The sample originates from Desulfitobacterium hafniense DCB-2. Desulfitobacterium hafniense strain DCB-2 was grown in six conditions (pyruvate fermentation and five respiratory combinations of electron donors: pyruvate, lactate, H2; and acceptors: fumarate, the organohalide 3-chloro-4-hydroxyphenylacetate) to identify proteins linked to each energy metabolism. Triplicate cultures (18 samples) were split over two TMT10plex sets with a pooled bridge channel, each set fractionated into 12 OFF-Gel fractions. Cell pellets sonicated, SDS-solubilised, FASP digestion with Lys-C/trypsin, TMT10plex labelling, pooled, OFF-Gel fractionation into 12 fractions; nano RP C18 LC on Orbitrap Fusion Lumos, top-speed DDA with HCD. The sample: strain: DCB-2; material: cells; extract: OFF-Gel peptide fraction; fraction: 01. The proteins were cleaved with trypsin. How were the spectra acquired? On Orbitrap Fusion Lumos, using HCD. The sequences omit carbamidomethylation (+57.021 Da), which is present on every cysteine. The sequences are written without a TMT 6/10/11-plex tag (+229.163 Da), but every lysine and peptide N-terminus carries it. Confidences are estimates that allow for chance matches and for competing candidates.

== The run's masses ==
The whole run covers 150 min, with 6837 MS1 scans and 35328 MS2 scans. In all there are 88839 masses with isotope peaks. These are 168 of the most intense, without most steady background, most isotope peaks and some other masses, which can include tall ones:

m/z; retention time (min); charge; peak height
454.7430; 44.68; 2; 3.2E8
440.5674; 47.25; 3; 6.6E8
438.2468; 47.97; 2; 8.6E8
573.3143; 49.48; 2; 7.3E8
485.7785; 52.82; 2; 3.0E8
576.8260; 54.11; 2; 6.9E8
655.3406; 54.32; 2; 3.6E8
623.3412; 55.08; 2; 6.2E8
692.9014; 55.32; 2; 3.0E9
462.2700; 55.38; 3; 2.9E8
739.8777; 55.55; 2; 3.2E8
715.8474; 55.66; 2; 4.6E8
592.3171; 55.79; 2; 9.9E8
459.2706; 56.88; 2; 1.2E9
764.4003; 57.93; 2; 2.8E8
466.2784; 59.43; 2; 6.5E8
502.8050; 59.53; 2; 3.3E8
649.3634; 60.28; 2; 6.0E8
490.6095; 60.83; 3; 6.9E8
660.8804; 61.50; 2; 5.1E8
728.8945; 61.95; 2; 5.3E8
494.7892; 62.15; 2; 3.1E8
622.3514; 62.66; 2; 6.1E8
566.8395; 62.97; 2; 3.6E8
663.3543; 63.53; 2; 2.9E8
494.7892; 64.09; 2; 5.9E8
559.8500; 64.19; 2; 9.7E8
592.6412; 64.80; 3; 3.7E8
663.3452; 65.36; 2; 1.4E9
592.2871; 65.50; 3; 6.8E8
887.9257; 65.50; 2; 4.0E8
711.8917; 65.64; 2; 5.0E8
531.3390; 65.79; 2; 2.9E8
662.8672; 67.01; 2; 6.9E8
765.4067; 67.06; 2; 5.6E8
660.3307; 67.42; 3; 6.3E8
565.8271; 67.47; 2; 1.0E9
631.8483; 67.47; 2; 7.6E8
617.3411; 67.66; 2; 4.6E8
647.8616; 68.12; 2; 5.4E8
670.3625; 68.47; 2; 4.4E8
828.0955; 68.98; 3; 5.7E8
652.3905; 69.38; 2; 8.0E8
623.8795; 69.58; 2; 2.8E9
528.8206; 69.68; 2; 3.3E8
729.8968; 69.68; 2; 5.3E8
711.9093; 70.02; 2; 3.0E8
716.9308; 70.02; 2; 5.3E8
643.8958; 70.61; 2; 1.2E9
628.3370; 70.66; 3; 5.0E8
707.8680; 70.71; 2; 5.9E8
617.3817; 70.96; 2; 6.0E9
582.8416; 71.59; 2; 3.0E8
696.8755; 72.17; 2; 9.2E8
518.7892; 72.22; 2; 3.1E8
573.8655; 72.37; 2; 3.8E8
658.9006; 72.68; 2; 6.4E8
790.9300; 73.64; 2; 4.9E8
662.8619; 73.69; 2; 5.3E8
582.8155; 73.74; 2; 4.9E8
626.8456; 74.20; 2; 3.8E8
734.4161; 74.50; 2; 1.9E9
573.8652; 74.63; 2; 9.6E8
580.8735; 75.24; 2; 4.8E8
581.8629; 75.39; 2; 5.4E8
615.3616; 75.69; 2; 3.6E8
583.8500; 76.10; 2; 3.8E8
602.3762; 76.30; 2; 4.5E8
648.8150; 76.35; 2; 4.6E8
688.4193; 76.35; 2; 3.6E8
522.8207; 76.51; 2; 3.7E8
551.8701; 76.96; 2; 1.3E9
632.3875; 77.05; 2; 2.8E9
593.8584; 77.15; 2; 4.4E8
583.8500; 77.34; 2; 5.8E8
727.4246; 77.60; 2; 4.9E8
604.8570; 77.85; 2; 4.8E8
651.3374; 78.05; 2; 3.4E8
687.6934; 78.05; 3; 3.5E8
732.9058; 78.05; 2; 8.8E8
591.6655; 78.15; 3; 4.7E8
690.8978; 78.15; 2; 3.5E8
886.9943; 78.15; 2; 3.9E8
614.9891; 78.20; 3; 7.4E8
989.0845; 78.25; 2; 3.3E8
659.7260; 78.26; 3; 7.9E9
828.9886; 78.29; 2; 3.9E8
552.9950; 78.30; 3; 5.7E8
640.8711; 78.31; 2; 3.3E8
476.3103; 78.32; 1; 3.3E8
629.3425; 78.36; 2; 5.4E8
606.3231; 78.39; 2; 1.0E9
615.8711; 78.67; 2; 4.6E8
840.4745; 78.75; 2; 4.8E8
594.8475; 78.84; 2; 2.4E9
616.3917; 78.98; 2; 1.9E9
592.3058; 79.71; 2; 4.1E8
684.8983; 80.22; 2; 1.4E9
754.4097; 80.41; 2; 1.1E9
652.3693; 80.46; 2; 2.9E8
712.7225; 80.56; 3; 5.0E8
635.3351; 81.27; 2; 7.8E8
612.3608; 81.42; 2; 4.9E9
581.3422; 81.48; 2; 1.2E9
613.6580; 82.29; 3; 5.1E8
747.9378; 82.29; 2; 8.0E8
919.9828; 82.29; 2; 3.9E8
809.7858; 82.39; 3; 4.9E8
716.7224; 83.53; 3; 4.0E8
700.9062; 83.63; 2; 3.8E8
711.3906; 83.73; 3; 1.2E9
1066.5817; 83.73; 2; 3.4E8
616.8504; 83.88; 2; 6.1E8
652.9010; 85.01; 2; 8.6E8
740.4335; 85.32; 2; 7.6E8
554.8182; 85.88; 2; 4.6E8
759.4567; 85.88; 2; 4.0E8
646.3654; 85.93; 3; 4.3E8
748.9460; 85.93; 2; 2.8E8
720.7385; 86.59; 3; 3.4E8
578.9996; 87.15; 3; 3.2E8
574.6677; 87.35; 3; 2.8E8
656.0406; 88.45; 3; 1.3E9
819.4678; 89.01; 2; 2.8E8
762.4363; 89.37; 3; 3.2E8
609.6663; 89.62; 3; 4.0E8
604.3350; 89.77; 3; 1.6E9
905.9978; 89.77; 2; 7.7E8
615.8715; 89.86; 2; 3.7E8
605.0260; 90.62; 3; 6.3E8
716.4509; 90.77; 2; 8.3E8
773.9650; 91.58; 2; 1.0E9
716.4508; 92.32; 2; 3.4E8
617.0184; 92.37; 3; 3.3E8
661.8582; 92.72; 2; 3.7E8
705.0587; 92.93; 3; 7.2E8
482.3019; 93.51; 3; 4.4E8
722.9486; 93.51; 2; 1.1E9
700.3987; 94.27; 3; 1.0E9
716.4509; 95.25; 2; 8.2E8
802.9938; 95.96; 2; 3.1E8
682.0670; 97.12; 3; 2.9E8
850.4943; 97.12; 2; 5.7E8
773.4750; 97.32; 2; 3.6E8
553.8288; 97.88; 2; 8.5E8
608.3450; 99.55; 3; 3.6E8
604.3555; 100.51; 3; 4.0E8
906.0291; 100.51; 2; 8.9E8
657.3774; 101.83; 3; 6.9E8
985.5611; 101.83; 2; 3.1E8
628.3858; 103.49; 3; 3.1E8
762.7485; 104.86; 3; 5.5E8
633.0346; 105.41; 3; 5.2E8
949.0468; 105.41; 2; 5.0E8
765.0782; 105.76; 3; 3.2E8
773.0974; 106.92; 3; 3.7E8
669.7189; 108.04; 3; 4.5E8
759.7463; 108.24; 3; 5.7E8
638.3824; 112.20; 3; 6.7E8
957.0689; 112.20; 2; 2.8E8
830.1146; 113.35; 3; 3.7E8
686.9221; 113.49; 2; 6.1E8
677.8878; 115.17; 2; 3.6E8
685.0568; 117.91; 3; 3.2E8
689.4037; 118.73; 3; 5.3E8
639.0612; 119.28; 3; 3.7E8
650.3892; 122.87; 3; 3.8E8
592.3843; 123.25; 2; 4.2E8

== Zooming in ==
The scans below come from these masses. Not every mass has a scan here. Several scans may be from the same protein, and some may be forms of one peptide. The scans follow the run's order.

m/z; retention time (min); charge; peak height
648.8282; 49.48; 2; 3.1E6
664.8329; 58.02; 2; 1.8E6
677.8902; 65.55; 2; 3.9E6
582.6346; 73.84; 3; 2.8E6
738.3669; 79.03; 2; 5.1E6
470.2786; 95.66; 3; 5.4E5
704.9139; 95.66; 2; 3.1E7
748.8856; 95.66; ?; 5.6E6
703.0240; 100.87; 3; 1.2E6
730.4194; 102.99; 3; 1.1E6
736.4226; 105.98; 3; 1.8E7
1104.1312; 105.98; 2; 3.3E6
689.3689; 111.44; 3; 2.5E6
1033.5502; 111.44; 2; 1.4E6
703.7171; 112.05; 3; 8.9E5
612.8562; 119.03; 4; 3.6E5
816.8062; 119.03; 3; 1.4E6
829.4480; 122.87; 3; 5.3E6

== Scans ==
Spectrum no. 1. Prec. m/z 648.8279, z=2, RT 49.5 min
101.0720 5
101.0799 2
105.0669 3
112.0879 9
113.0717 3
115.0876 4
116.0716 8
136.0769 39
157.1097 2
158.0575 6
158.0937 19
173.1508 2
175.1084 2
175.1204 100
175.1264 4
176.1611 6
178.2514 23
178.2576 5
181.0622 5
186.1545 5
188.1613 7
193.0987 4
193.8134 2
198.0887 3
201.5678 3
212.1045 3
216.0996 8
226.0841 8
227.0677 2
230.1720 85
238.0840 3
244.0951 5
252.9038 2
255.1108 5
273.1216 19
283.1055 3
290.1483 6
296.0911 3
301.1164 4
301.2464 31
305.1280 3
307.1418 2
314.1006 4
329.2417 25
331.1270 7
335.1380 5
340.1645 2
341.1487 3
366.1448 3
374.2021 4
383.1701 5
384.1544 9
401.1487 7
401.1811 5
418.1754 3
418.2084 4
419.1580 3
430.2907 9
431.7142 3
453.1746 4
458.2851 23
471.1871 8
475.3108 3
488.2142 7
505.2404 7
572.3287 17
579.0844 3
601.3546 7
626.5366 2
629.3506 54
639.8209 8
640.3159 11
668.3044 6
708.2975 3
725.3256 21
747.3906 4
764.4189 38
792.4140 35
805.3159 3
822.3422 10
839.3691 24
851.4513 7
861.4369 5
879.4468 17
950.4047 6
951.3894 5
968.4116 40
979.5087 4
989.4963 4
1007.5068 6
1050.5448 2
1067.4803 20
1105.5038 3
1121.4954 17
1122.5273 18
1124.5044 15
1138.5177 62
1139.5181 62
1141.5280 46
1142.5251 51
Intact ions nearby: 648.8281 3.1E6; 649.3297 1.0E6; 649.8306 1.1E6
First choice: VENGYSQDR
Reliability: 99%
Source protein: Transcriptional regulator, XRE family (Dhaf_0242, B8G0P1)
Marked peaks: imm. Q at 101.07, imm. R-NH3 at 112.09, imm. Y at 136.08, y1-H2O at 157.11, y1-NH3 at 158.09, y1 at 175.12, internal SQ-H2O at 198.09, internal SQ at 216.10, internal EN-H2O at 226.08, tag ion at 230.17, internal EN at 244.10, y2-NH3 at 273.12, internal ENG-H2O at 283.11, y2 at 290.15, internal ENG at 301.12, a1 at 301.25, b1 at 329.24, internal SQD at 331.13, internal NGY at 335.14, y3-NH3 at 401.18, y3 at 418.21, a2 at 430.29, b2 at 458.29, y4-NH3 at 488.21, y4 at 505.24, b3 at 572.33, a4 at 601.35, b4 at 629.35, precursor-H2O++ at 639.82, precursor-NH3++ at 640.32, y5 at 668.30, y6-NH3 at 708.30, y6 at 725.33, a5 at 764.42, b5 at 792.41, y7-NH3 at 822.34, y7 at 839.37, a6 at 851.45, b6-H2O at 861.44, b6 at 879.45, y8-H2O at 950.40, y8-NH3 at 951.39, y8 at 968.41, a7 at 979.51, b7-H2O at 989.50, b7 at 1007.51, b8-NH3 at 1105.50, b8 at 1122.53

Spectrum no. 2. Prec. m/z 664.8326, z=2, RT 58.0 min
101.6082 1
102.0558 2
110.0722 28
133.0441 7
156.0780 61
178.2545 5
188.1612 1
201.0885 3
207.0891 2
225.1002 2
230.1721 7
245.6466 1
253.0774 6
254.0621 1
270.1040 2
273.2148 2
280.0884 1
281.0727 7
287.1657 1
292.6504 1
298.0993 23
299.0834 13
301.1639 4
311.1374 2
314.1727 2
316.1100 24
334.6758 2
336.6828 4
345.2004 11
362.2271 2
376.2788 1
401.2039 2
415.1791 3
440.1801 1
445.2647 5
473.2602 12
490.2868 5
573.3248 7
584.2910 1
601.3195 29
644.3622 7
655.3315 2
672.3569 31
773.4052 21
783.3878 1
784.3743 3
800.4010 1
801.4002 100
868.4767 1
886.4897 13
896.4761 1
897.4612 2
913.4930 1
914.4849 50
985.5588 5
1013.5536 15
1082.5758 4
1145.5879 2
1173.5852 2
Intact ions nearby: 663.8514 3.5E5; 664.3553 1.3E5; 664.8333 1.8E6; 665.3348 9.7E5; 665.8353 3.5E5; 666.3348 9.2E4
First choice: DQQAELVCH
Reliability: 99%
Source protein: 33 kDa chaperonin (hslO, B8FS68)
Marked peaks: imm. E at 102.06, imm. H at 110.07, imm. C(cam) at 133.04, y1 at 156.08, internal AE at 201.09, tag ion at 230.17, y2-H2O at 298.10, internal AEL at 314.17, y2 at 316.11, b1 at 345.20, y3 at 415.18, a2 at 445.26, b2 at 473.26, a3 at 573.32, b3-NH3 at 584.29, b3 at 601.32, a4 at 644.36, b4-NH3 at 655.33, b4 at 672.36, a5 at 773.41, b5-H2O at 783.39, b5-NH3 at 784.37, b5 at 801.40, a6 at 886.49, b6-H2O at 896.48, b6-NH3 at 897.46, b6 at 914.48, a7 at 985.56, b7 at 1013.55, a8 at 1145.59, b8 at 1173.59

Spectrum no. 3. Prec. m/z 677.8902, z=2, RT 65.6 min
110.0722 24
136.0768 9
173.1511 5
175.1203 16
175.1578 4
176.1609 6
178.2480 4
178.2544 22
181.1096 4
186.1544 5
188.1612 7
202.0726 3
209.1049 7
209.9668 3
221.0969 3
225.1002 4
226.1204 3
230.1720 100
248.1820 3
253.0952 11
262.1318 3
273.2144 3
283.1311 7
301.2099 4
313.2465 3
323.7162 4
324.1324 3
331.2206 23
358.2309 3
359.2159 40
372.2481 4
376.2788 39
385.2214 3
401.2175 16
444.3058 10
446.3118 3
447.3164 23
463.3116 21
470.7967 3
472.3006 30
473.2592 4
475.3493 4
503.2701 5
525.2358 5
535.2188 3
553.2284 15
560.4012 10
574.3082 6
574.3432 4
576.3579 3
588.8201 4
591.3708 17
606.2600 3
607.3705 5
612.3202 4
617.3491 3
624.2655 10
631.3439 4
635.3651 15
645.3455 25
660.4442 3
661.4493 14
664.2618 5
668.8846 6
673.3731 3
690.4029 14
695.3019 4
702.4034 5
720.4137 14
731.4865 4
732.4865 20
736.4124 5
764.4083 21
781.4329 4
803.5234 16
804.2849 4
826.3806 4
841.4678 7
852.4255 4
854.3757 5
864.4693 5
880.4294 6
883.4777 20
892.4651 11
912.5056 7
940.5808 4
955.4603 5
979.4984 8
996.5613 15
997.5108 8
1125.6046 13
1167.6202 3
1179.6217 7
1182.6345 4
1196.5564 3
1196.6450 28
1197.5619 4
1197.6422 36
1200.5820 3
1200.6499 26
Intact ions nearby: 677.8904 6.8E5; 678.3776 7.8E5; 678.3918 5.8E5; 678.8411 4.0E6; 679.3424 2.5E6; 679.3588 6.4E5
First choice: ELYEQSK
Reliability: 99%
Source protein: 33 kDa chaperonin (hslO, B8FS68)
Marked peaks: imm. Y at 136.08, tag ion at 230.17, a1 at 331.22, b1 at 359.22, y1 at 376.28, a2 at 444.31, y2 at 463.31, b2 at 472.30, y3-NH3 at 574.34, y3 at 591.37, a3 at 607.37, b3-H2O at 617.35, b3 at 635.37, precursor-H2O++ at 668.88, y4-H2O at 702.40, y4 at 720.41, a4 at 736.41, b4 at 764.41, a5 at 864.47, y5 at 883.48, b5 at 892.47, b6 at 979.50, y6 at 996.56

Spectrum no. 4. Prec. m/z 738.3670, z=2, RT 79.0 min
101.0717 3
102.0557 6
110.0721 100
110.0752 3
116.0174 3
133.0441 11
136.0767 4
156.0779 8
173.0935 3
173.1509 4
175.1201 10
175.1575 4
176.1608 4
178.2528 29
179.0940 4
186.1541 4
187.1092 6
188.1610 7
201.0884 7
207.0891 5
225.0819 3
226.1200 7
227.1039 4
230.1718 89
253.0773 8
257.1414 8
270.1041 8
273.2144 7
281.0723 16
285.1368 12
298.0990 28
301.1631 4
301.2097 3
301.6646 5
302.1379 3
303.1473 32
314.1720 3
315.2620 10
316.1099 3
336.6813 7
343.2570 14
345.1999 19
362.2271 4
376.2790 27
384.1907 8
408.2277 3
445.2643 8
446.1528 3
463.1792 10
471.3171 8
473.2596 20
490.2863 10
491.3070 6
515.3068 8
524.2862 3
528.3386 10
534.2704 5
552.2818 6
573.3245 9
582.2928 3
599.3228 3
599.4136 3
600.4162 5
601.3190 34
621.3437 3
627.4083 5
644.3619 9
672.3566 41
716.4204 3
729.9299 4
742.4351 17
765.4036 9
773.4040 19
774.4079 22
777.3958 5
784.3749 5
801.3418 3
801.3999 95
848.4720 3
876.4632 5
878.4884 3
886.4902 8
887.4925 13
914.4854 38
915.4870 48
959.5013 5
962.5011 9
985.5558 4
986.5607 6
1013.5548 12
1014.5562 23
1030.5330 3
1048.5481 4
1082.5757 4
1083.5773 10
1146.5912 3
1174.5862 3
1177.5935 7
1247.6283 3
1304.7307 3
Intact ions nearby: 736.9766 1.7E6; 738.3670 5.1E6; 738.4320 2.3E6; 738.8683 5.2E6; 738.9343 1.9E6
Relative to scan 2, the neutral mass is about 147.07 Da heavier. Shared peaks include that scan's b1, b2, b3, b4, b5, b6 and b7. Shifted by that mass: scan 2's y1 to 303.15 (y2 here), y2 to 463.18 (y3 here).
First choice: DQQAELVCHF
Reliability: 99%
Source protein: 33 kDa chaperonin (hslO, B8FS68)
Marked peaks: imm. Q at 101.07, imm. E at 102.06, imm. H at 110.07, imm. C(cam) at 133.04, tag ion at 230.17, y2-H2O at 285.14, y2 at 303.15, internal AEL at 314.17, b1 at 345.20, a2 at 445.26, y3 at 463.18, b2 at 473.26, a3 at 573.32, b3 at 601.32, a4 at 644.36, b4 at 672.36, a5 at 773.40, b5-NH3 at 784.37, b5 at 801.40, a6 at 886.49, b6 at 914.49, a7 at 985.56, b7 at 1013.55

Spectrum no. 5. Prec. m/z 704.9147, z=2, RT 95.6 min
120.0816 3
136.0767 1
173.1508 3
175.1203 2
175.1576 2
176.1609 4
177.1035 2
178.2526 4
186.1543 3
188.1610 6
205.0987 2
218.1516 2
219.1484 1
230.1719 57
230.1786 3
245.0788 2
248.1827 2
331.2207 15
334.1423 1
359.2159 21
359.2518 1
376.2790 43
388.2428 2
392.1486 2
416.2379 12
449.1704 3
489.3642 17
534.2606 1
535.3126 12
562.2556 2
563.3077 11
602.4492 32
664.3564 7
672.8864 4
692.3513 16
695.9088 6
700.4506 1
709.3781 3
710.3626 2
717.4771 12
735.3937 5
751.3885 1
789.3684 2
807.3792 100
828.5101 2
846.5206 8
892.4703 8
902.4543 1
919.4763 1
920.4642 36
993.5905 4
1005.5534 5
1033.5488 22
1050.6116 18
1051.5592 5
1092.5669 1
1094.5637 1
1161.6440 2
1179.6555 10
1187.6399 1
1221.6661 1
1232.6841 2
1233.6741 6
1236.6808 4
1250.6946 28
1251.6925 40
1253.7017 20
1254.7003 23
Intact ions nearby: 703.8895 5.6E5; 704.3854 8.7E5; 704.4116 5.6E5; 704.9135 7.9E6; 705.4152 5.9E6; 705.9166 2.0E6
First choice: EGFEDLIK
Reliability: 99%
Source protein: 33 kDa chaperonin (hslO, B8FS68)
Marked peaks: imm. F at 120.08, internal GF-CO at 177.10, internal GF at 205.10, tag ion at 230.17, internal ED at 245.08, a1 at 331.22, internal GFE at 334.14, b1 at 359.22, y1-NH3 at 359.25, y1 at 376.28, a2 at 388.24, internal FED at 392.15, b2 at 416.24, internal GFED at 449.17, y2 at 489.36, a3 at 535.31, b3 at 563.31, y3 at 602.45, a4 at 664.36, b4 at 692.35, precursor-H2O++ at 695.91, y4-NH3 at 700.45, y4 at 717.48, b5-H2O at 789.37, b5 at 807.38, y5-H2O at 828.51, y5 at 846.52, a6 at 892.47, b6-H2O at 902.45, b6 at 920.46, y6 at 993.59, a7 at 1005.55, b7 at 1033.55, y7 at 1050.61

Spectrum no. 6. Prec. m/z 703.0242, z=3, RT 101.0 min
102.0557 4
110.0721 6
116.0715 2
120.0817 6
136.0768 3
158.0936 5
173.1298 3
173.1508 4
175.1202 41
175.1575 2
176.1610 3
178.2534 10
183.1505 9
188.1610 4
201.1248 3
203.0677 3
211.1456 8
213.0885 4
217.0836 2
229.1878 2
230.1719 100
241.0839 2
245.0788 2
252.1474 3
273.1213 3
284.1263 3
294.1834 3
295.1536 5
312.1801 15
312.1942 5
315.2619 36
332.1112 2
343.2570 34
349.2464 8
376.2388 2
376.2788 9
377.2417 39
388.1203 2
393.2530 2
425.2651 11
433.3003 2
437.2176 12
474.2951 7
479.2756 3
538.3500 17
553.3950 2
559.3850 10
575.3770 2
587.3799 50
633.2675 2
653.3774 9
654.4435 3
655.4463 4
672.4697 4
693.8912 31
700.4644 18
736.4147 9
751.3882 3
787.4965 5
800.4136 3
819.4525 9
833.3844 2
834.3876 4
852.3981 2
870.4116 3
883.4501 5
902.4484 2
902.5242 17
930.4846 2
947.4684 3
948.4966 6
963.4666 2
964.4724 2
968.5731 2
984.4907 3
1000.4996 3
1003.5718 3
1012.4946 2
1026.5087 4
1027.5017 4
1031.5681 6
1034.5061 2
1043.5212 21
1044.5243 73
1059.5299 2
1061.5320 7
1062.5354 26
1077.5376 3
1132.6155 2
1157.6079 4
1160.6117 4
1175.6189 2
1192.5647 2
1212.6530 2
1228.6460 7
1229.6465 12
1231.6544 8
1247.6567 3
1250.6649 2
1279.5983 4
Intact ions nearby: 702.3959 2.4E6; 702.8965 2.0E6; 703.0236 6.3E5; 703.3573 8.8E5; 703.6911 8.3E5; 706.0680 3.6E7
First choice: FPLLSDEEM(ox)M(ox)DLLHR
Reliability: 99%
Source protein: RNA polymerase sigma factor (Dhaf_3442, B8FPM8)
Marked peaks: imm. E at 102.06, imm. H at 110.07, imm. F at 120.08, y1-NH3 at 158.09, y1 at 175.12, tag ion at 230.17, y2-NH3 at 295.15, y2 at 312.18, internal SDE at 332.11, a1 at 349.25, b1 at 377.24, y3 at 425.27, b2 at 474.30, y4 at 538.35, a3 at 559.39, b3 at 587.38, y5 at 653.38, a4 at 672.47, b4 at 700.46, y6-CH4SO at 736.41, b5 at 787.50, y6 at 800.41, y7-CH4SO at 883.45, b6 at 902.52, a7 at 1003.57, y8-CH4SO at 1012.49, b7 at 1031.57, a8 at 1132.62, b8 at 1160.61

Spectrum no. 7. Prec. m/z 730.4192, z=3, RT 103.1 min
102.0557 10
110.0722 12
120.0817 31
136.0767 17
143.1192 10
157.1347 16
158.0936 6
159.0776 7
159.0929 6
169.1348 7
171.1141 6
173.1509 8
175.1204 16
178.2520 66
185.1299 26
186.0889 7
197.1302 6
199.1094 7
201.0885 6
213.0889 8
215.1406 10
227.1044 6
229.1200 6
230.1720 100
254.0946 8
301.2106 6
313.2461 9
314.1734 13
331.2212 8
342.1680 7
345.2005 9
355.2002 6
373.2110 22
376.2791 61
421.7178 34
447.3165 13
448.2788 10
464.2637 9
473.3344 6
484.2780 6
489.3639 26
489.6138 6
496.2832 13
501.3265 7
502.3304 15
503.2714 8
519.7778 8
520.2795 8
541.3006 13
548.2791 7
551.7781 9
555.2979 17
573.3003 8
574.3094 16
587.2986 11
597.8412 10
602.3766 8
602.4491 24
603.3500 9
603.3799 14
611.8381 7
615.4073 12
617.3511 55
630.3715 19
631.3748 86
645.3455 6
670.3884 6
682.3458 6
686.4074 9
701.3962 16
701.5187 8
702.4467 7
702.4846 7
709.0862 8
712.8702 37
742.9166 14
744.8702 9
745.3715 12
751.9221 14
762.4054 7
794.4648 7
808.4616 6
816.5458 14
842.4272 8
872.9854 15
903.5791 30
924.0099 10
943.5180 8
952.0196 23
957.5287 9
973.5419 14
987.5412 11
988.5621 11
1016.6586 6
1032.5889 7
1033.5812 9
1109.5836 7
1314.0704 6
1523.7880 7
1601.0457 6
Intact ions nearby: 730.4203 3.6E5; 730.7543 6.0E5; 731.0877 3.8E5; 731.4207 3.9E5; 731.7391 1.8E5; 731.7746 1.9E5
First choice: DRPEDIM(ox)AISDVLLK
Reliability: 99%
Source protein: PAS modulated sigma54 specific transcriptional regulator, Fis family (Dhaf_0604, B8FV24)
Marked peaks: imm. E at 102.06, tag ion at 230.17, b1 at 345.20, b4-H2O++ at 355.20, y1 at 376.28, b5++ at 421.72, b2-NH3 at 484.28, y2 at 489.36, b7++ at 551.78, b8++ at 587.30, y3 at 602.45, y4 at 701.52, precursor-CH4SO+++ at 709.09, b11++ at 744.87, b11++ isotope at 745.37, y5 at 816.55, b5 at 842.43, y6 at 903.58, y7 at 1016.66, b8-CH4SO at 1109.58

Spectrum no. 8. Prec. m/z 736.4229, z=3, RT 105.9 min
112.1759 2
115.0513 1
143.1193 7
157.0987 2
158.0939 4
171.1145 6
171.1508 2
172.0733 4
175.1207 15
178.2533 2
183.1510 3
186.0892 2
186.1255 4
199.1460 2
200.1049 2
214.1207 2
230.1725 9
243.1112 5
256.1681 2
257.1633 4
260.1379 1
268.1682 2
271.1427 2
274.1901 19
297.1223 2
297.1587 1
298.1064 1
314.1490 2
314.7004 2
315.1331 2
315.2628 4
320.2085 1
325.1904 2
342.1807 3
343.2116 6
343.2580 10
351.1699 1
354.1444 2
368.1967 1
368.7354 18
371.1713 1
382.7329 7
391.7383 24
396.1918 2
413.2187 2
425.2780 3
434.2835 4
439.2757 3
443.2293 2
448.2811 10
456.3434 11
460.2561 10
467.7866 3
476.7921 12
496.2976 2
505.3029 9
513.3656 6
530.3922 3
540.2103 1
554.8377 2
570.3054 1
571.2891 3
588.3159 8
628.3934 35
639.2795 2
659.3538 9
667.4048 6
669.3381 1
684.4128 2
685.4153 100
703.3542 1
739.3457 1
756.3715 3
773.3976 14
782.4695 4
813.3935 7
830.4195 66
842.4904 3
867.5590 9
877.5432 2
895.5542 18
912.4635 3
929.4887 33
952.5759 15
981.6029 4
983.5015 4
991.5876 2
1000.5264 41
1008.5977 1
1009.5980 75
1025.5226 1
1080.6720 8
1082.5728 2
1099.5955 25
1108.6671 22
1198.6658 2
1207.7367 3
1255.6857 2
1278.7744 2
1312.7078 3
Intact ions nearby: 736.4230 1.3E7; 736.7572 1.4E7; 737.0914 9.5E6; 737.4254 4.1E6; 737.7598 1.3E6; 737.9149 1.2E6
First choice: LLGDGPLGGVVAVGNAQGEVR
Reliability: 99%
Source protein: 33 kDa chaperonin (hslO, B8FS68)
Marked peaks: internal GG at 115.05, internal LG-CO at 143.12, internal GV at 157.10, y1-NH3 at 158.09, internal LG at 171.11, internal VV-CO at 171.15, internal GN at 172.07, y1 at 175.12, internal NA at 186.09, internal VV at 199.15, internal AQ at 200.10, internal GGV at 214.12, tag ion at 230.17, internal GNA at 243.11, internal GVV at 256.17, y2-NH3 at 257.16, internal GPL at 268.17, internal VGN at 271.14, y2 at 274.19, internal QGE-H2O at 297.12, internal NAQ at 314.15, internal QGE at 315.13, a1 at 315.26, internal GPLG at 325.19, internal AVGN at 342.18, b1 at 343.26, internal GNAQ at 371.17, y4-NH3 at 443.23, b2 at 456.34, y4 at 460.26, b3 at 513.37, y5-H2O at 570.31, y5-NH3 at 571.29, y5 at 588.32, b4 at 628.39, y6 at 659.35, b5-H2O at 667.40, b5 at 685.42, y7-NH3 at 756.37, y7 at 773.40, b6 at 782.47, y8-NH3 at 813.39, y8 at 830.42, a7 at 867.56, b7-H2O at 877.54, b7 at 895.55, y9-NH3 at 912.46, y9 at 929.49, b8 at 952.58, a9 at 981.60, y10-NH3 at 983.50, b9-H2O at 991.59, y10 at 1000.53, b9 at 1009.60, a10 at 1080.67, y11-NH3 at 1082.57, y11 at 1099.60, b10 at 1108.67, y12 at 1198.67, b11 at 1207.74, y13 at 1255.69, b12 at 1278.77, y14 at 1312.71

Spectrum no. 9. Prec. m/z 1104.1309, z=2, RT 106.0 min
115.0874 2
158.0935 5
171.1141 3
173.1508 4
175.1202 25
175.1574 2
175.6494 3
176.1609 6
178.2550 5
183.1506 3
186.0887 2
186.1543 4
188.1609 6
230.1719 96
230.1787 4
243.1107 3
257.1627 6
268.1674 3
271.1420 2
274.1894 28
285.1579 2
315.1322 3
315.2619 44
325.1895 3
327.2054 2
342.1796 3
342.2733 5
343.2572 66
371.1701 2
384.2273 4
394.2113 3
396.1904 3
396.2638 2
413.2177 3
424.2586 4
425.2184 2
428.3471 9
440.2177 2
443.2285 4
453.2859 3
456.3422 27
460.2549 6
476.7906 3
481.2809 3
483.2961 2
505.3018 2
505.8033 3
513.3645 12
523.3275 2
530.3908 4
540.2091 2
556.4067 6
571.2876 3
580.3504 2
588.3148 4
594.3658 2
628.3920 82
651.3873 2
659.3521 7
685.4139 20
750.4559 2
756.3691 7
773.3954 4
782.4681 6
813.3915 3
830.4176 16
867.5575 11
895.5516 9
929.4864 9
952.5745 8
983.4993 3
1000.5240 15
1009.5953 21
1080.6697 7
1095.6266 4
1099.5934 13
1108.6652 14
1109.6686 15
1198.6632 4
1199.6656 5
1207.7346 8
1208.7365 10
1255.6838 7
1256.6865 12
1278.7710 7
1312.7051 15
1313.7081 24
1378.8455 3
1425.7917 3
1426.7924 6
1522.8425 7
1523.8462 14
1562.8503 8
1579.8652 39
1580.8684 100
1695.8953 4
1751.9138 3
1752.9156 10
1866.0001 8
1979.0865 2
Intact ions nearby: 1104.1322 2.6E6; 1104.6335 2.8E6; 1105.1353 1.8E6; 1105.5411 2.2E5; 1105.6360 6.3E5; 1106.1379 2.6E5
Same neutral mass as scan 8, at another charge and at about the same time. The peaks in common include scan 8's y7, y8, y9, y10, y11, y12, y13 and y14.
First choice: LLGDGPLGGVVAVGNAQGEVR
Reliability: 99%
Source protein: 33 kDa chaperonin (hslO, B8FS68)
Marked peaks: y1-NH3 at 158.09, internal LG at 171.11, y1 at 175.12, internal NA at 186.09, tag ion at 230.17, internal GNA at 243.11, y2-NH3 at 257.16, internal GPL at 268.17, internal VGN at 271.14, y2 at 274.19, internal QGE at 315.13, a1 at 315.26, internal GPLG at 325.19, internal LGGV at 327.21, internal AVGN at 342.18, b1 at 343.26, internal GNAQ at 371.17, internal PLGGV at 424.26, a2 at 428.35, y4-NH3 at 443.23, b2 at 456.34, y4 at 460.25, b3 at 513.36, internal PLGGVV at 523.33, y5-NH3 at 571.29, y5 at 588.31, b4 at 628.39, y6 at 659.35, b5 at 685.41, y7-NH3 at 756.37, y7 at 773.40, b6 at 782.47, y8-NH3 at 813.39, y8 at 830.42, a7 at 867.56, b7 at 895.55, y9 at 929.49, b8 at 952.57, y10-NH3 at 983.50, y10 at 1000.52, b9 at 1009.60, a10 at 1080.67, y11 at 1099.59, b10 at 1108.67, b10 isotope at 1109.67, y12 at 1198.66, y12 isotope at 1199.67, b11 at 1207.73, b11 isotope at 1208.74, y13 at 1255.68, b12 at 1278.77, y14 at 1312.71, y14 isotope at 1313.71, y15 at 1425.79, y16 at 1522.84, y17-NH3 at 1562.85, y17 at 1579.87, y19 at 1751.91

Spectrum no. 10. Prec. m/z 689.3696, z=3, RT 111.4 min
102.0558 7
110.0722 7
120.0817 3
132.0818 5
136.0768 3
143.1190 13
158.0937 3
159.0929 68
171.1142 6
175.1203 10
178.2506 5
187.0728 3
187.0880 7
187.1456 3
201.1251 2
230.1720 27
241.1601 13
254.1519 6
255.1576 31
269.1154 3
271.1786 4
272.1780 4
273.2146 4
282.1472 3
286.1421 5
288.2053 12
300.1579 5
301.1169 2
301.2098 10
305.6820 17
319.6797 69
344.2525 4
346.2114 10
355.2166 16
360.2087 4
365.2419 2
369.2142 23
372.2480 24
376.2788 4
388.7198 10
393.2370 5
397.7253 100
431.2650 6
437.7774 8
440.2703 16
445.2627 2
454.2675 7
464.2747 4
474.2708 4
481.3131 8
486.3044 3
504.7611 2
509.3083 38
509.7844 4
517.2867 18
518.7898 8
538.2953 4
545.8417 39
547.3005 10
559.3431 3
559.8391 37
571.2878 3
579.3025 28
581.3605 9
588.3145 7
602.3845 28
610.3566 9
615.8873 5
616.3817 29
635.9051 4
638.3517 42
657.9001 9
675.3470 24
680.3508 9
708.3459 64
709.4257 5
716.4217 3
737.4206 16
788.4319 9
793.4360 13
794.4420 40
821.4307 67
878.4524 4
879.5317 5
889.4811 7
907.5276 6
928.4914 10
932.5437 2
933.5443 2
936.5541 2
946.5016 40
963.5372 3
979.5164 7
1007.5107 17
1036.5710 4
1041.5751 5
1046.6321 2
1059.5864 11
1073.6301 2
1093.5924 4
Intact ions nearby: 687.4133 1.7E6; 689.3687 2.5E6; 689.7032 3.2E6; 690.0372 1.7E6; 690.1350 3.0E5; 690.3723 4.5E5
First choice: YADELWLGTLSNGEIR
Reliability: 99%
Source protein: 33 kDa chaperonin (hslO, B8FS68)
Marked peaks: imm. E at 102.06, imm. Y at 136.08, y1-NH3 at 158.09, imm. W at 159.09, y1 at 175.12, tag ion at 230.17, y2-NH3 at 271.18, internal GEI-H2O at 282.15, y2 at 288.21, internal GEI at 300.16, internal NGE at 301.12, a1 at 365.24, b1 at 393.24, b2 at 464.27, y4 at 474.27, y5-NH3 at 571.29, b3 at 579.30, y5 at 588.31, y6 at 675.35, a4 at 680.35, b4 at 708.35, y7 at 788.43, a5 at 793.44, b5 at 821.43, y8 at 889.48, y9-H2O at 928.49, y9 at 946.50, a6 at 979.52, b6 at 1007.51, y10-H2O at 1041.58, y10 at 1059.59

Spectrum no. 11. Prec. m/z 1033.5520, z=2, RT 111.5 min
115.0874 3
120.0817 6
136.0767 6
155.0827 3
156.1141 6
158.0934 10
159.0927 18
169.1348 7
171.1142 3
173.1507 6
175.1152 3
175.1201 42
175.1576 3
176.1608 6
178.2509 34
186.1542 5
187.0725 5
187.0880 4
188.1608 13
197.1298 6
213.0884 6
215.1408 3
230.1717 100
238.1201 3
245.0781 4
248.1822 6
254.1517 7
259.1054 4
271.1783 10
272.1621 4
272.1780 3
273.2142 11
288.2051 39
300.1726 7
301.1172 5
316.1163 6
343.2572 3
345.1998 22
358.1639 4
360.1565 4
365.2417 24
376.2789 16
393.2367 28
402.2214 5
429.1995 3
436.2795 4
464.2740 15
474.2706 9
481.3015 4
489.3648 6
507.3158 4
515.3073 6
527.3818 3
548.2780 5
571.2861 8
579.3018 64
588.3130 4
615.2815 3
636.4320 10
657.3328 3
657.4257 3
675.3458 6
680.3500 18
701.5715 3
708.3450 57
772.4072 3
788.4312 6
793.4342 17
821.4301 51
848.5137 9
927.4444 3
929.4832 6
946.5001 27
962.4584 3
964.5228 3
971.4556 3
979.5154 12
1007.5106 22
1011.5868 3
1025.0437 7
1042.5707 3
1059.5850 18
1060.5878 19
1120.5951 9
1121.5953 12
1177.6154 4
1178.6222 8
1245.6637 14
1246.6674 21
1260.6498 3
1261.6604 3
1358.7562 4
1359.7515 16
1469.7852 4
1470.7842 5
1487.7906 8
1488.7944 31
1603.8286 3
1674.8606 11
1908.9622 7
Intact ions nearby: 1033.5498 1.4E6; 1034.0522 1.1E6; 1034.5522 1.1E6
Same neutral mass as scan 10, at another charge and at about the same time. Shared peaks include scan 10's y1, y2, y4, y5, y6, y7, y9 and y10.
First choice: YADELWLGTLSNGEIR
Reliability: 99%
Source protein: 33 kDa chaperonin (hslO, B8FS68)
Marked peaks: imm. Y at 136.08, y1-NH3 at 158.09, imm. W at 159.09, internal LG at 171.11, y1 at 175.12, internal AD at 187.07, internal TL-H2O at 197.13, internal TL at 215.14, tag ion at 230.17, internal DE at 245.08, internal LGT-H2O at 254.15, internal SNG at 259.11, y2-NH3 at 271.18, internal LGT at 272.16, internal LW-CO at 272.18, y2 at 288.21, internal LW at 300.17, internal NGE at 301.12, internal ADE at 316.12, internal DEL at 358.16, a1 at 365.24, b1 at 393.24, internal ADEL at 429.20, a2 at 436.28, b2 at 464.27, y4 at 474.27, y5-NH3 at 571.29, b3 at 579.30, y5 at 588.31, y6-H2O at 657.33, y6 at 675.35, a4 at 680.35, b4 at 708.35, y7 at 788.43, a5 at 793.43, b5 at 821.43, y9-NH3 at 929.48, y9 at 946.50, a6 at 979.52, b6 at 1007.51, precursor-NH3++ at 1025.04, y10 at 1059.59, y10 isotope at 1060.59, b7 at 1120.60, b7 isotope at 1121.60, b8 at 1177.62, y11 at 1245.66, y11 isotope at 1246.67, b9-H2O at 1260.65, b9-H2O isotope at 1261.66, y12 at 1358.76, y13-H2O at 1469.79, y13-H2O isotope at 1470.78, y13 at 1487.79

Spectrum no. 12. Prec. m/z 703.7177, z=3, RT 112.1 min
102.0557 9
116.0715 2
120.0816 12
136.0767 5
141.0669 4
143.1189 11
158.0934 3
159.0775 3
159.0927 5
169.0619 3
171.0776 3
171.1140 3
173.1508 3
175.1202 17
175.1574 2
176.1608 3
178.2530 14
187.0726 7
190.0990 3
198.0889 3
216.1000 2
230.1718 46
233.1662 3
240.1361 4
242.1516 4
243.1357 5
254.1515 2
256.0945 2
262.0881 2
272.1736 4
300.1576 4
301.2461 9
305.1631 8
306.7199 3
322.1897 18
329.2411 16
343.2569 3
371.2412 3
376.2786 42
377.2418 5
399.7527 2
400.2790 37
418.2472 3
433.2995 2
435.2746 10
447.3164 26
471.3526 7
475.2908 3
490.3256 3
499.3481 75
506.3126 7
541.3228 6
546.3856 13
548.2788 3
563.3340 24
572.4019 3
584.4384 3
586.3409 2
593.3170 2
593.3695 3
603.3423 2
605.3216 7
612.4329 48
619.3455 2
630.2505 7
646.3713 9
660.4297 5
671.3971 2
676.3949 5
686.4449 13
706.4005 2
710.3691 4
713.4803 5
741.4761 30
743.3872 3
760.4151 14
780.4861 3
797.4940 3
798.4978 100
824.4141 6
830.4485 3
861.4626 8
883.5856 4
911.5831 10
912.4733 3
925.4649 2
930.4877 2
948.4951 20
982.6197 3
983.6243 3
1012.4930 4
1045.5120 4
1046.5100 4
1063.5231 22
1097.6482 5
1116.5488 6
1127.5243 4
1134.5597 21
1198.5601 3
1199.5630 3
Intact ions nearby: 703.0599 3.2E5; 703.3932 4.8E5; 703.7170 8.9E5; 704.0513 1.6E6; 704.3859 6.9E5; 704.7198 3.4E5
First choice: VAVLEGIADSTNM(ox)GAIFR
Reliability: 99%
Source protein: tRNA/rRNA methyltransferase (SpoU) (Dhaf_4007, B8FT01)
Marked peaks: imm. E at 102.06, imm. F at 120.08, internal AV-CO at 143.12, y1-NH3 at 158.09, internal EG-CO at 159.08, internal EG-H2O at 169.06, internal AV at 171.11, y1 at 175.12, internal EG at 187.07, internal TN-H2O at 198.09, internal TN at 216.10, tag ion at 230.17, internal GIA at 242.15, internal LE at 243.14, internal NM(ox) at 262.09, internal LEG at 300.16, a1 at 301.25, y2-NH3 at 305.16, y2 at 322.19, b1 at 329.24, b2 at 400.28, y3-NH3 at 418.25, y3 at 435.27, a3 at 471.35, b3 at 499.35, y4 at 506.31, y5 at 563.33, a4 at 584.44, b4 at 612.43, y6-CH4SO at 646.37, y6 at 710.37, a5 at 713.48, b5 at 741.48, y7-CH4SO at 760.42, b6-H2O at 780.49, b6 at 798.50, y7 at 824.41, y8-CH4SO at 861.46, a7 at 883.59, b7 at 911.58, y8 at 925.46, y9-CH4SO at 948.50, b8 at 982.62, b8 isotope at 983.62, y9 at 1012.49, y10-CH4SO at 1063.52, b9 at 1097.65, y10 at 1127.52, y11-CH4SO at 1134.56, y11 at 1198.56, y11 isotope at 1199.56

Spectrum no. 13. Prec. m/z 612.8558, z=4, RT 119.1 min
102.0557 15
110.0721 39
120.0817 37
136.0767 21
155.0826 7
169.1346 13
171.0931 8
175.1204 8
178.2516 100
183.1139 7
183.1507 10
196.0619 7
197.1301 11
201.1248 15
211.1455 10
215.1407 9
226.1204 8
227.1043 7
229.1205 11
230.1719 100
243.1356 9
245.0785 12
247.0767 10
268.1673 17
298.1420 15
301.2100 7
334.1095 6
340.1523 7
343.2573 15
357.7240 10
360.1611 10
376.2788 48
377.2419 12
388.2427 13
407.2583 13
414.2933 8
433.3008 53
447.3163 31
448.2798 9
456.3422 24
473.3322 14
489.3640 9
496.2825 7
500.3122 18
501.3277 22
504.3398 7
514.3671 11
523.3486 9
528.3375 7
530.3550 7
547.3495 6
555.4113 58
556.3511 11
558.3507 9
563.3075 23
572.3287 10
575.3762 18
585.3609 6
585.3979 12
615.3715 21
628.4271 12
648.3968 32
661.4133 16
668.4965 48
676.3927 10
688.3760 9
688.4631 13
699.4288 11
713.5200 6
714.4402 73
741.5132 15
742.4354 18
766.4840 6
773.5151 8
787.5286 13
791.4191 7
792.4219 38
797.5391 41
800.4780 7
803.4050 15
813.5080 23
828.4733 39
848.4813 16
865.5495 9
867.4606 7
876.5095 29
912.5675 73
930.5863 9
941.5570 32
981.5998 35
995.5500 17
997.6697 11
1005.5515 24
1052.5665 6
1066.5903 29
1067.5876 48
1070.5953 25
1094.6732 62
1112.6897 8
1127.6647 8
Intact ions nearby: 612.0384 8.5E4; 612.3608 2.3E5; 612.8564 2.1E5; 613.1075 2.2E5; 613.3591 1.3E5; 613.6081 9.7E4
First choice: GTIFLDEIGEM(ox)PLVLQAK
Reliability: 99%
Source protein: PAS modulated sigma54 specific transcriptional regulator, Fis family (Dhaf_0604, B8FV24)
Marked peaks: imm. E at 102.06, imm. F at 120.08, tag ion at 230.17, y1 at 376.28, b2 at 388.24, y2 at 447.32, a3 at 473.33, b3 at 501.33, y3-NH3 at 558.35, y3 at 575.38, b4 at 648.40, y4 at 688.46, y5 at 787.53, b6 at 876.51, y7 at 997.67, b7 at 1005.55

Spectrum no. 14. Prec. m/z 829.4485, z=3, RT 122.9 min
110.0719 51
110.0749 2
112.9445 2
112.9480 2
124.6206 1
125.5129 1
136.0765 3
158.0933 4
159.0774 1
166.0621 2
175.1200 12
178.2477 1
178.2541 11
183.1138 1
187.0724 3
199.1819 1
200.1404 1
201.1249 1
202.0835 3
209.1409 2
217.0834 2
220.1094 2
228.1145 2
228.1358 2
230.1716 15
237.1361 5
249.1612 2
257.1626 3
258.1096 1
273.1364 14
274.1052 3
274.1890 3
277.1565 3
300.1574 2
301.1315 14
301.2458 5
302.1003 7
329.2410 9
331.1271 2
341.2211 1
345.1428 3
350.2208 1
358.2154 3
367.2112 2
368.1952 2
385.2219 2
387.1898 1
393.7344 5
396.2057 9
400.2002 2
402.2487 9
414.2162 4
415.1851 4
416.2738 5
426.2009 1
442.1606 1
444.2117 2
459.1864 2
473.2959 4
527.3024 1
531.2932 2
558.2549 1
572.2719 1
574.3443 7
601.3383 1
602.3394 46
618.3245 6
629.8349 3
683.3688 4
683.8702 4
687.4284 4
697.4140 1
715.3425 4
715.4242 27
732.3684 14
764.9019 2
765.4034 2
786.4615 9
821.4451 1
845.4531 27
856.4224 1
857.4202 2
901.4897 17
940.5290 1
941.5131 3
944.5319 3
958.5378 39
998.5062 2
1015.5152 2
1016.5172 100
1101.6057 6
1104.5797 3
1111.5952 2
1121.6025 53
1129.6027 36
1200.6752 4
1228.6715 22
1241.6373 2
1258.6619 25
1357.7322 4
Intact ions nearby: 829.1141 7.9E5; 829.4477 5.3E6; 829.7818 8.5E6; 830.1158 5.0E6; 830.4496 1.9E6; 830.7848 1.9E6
First choice: VSGEIADDLVHYLLNSEQVR
Reliability: 99%
Source protein: 33 kDa chaperonin (hslO, B8FS68)
Marked peaks: imm. H at 110.07, imm. Y at 136.08, y1-NH3 at 158.09, internal GE-CO at 159.08, y1 at 175.12, internal GE at 187.07, internal LN-CO at 200.14, internal NS at 202.08, internal VH-CO at 209.14, internal SE at 217.08, internal LN at 228.14, tag ion at 230.17, internal VH at 237.14, internal YL-CO at 249.16, y2-NH3 at 257.16, internal EQ at 258.11, internal HY-CO at 273.14, internal SGE at 274.11, y2 at 274.19, internal YL at 277.16, internal GEI at 300.16, internal HY at 301.13, a1 at 301.25, internal ADD at 302.10, b1 at 329.24, internal NSE at 331.13, internal LLN at 341.22, internal SEQ at 345.14, internal LVH at 350.22, y3-NH3 at 385.22, internal SGEI at 387.19, internal VHY at 400.20, y3 at 402.25, internal HYL at 414.22, internal IADD at 415.19, b2 at 416.27, internal LNSE at 444.21, internal NSEQ at 459.19, b3 at 473.30, internal HYLL at 527.30, y4 at 531.29, a4 at 574.34, b4 at 602.34, y5 at 618.32, y10++ at 629.83, b11++ at 683.37, b11++ isotope at 683.87, a5 at 687.43, b5-H2O at 697.41, y6-NH3 at 715.34, b5 at 715.42, y6 at 732.37, b12++ at 764.90, b12++ isotope at 765.40, b6 at 786.46, b13++ at 821.45, y7 at 845.45, b7 at 901.49, y8-H2O at 940.53, y8-NH3 at 941.51, y8 at 958.54, b8-H2O at 998.51, b8 at 1016.52, a9 at 1101.61, y9-NH3 at 1104.58, b9-H2O at 1111.60, y9 at 1121.60, b9 at 1129.60, a10 at 1200.68, b10 at 1228.67, y10-NH3 at 1241.64, y10 at 1258.66, y11 at 1357.73

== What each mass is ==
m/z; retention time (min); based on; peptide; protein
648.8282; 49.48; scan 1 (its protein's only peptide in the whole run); VENGYSQDR; Transcriptional regulator, XRE family (B8G0P1) (rests on one peptide)
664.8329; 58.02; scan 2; DQQAELVCH; hslO
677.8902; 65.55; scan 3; ELYEQSK; hslO
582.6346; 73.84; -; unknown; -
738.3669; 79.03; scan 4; DQQAELVCHF; hslO
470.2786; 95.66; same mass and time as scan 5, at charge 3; EGFEDLIK; hslO
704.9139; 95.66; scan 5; EGFEDLIK; hslO
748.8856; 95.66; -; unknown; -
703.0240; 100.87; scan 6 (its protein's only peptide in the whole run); FPLLSDEEM(ox)M(ox)DLLHR; RNA polymerase sigma factor (B8FPM8) (rests on one peptide)
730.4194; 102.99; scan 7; DRPEDIM(ox)AISDVLLK; PAS modulated sigma54 specific transcriptional regulator, Fis family (B8FV24)
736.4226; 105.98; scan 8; LLGDGPLGGVVAVGNAQGEVR; hslO
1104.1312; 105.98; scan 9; LLGDGPLGGVVAVGNAQGEVR; hslO
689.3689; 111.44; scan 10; YADELWLGTLSNGEIR; hslO
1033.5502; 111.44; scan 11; YADELWLGTLSNGEIR; hslO
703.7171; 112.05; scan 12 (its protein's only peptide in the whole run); VAVLEGIADSTNM(ox)GAIFR; tRNA/rRNA methyltransferase (SpoU) (B8FT01) (rests on one peptide)
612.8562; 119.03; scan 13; GTIFLDEIGEM(ox)PLVLQAK; PAS modulated sigma54 specific transcriptional regulator, Fis family (B8FV24)
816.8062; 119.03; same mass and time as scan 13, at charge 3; GTIFLDEIGEM(ox)PLVLQAK; PAS modulated sigma54 specific transcriptional regulator, Fis family (B8FV24)
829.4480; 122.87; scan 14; VSGEIADDLVHYLLNSEQVR; hslO

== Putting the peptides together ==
- Scans 2, 3, 4, 5, 8, 9, 10, 11 and 14: 7 peptides of 33 kDa chaperonin (hslO, B8FS68). These scans cover residues 5-20, 71-91, 139-158, 257-274 and 288-294 of its 294 residues.
- Scans 7 and 13: 2 peptides of PAS modulated sigma54 specific transcriptional regulator, Fis family (Dhaf_0604, B8FV24). These scans cover residues 249-266 and 328-342 of its 476 residues.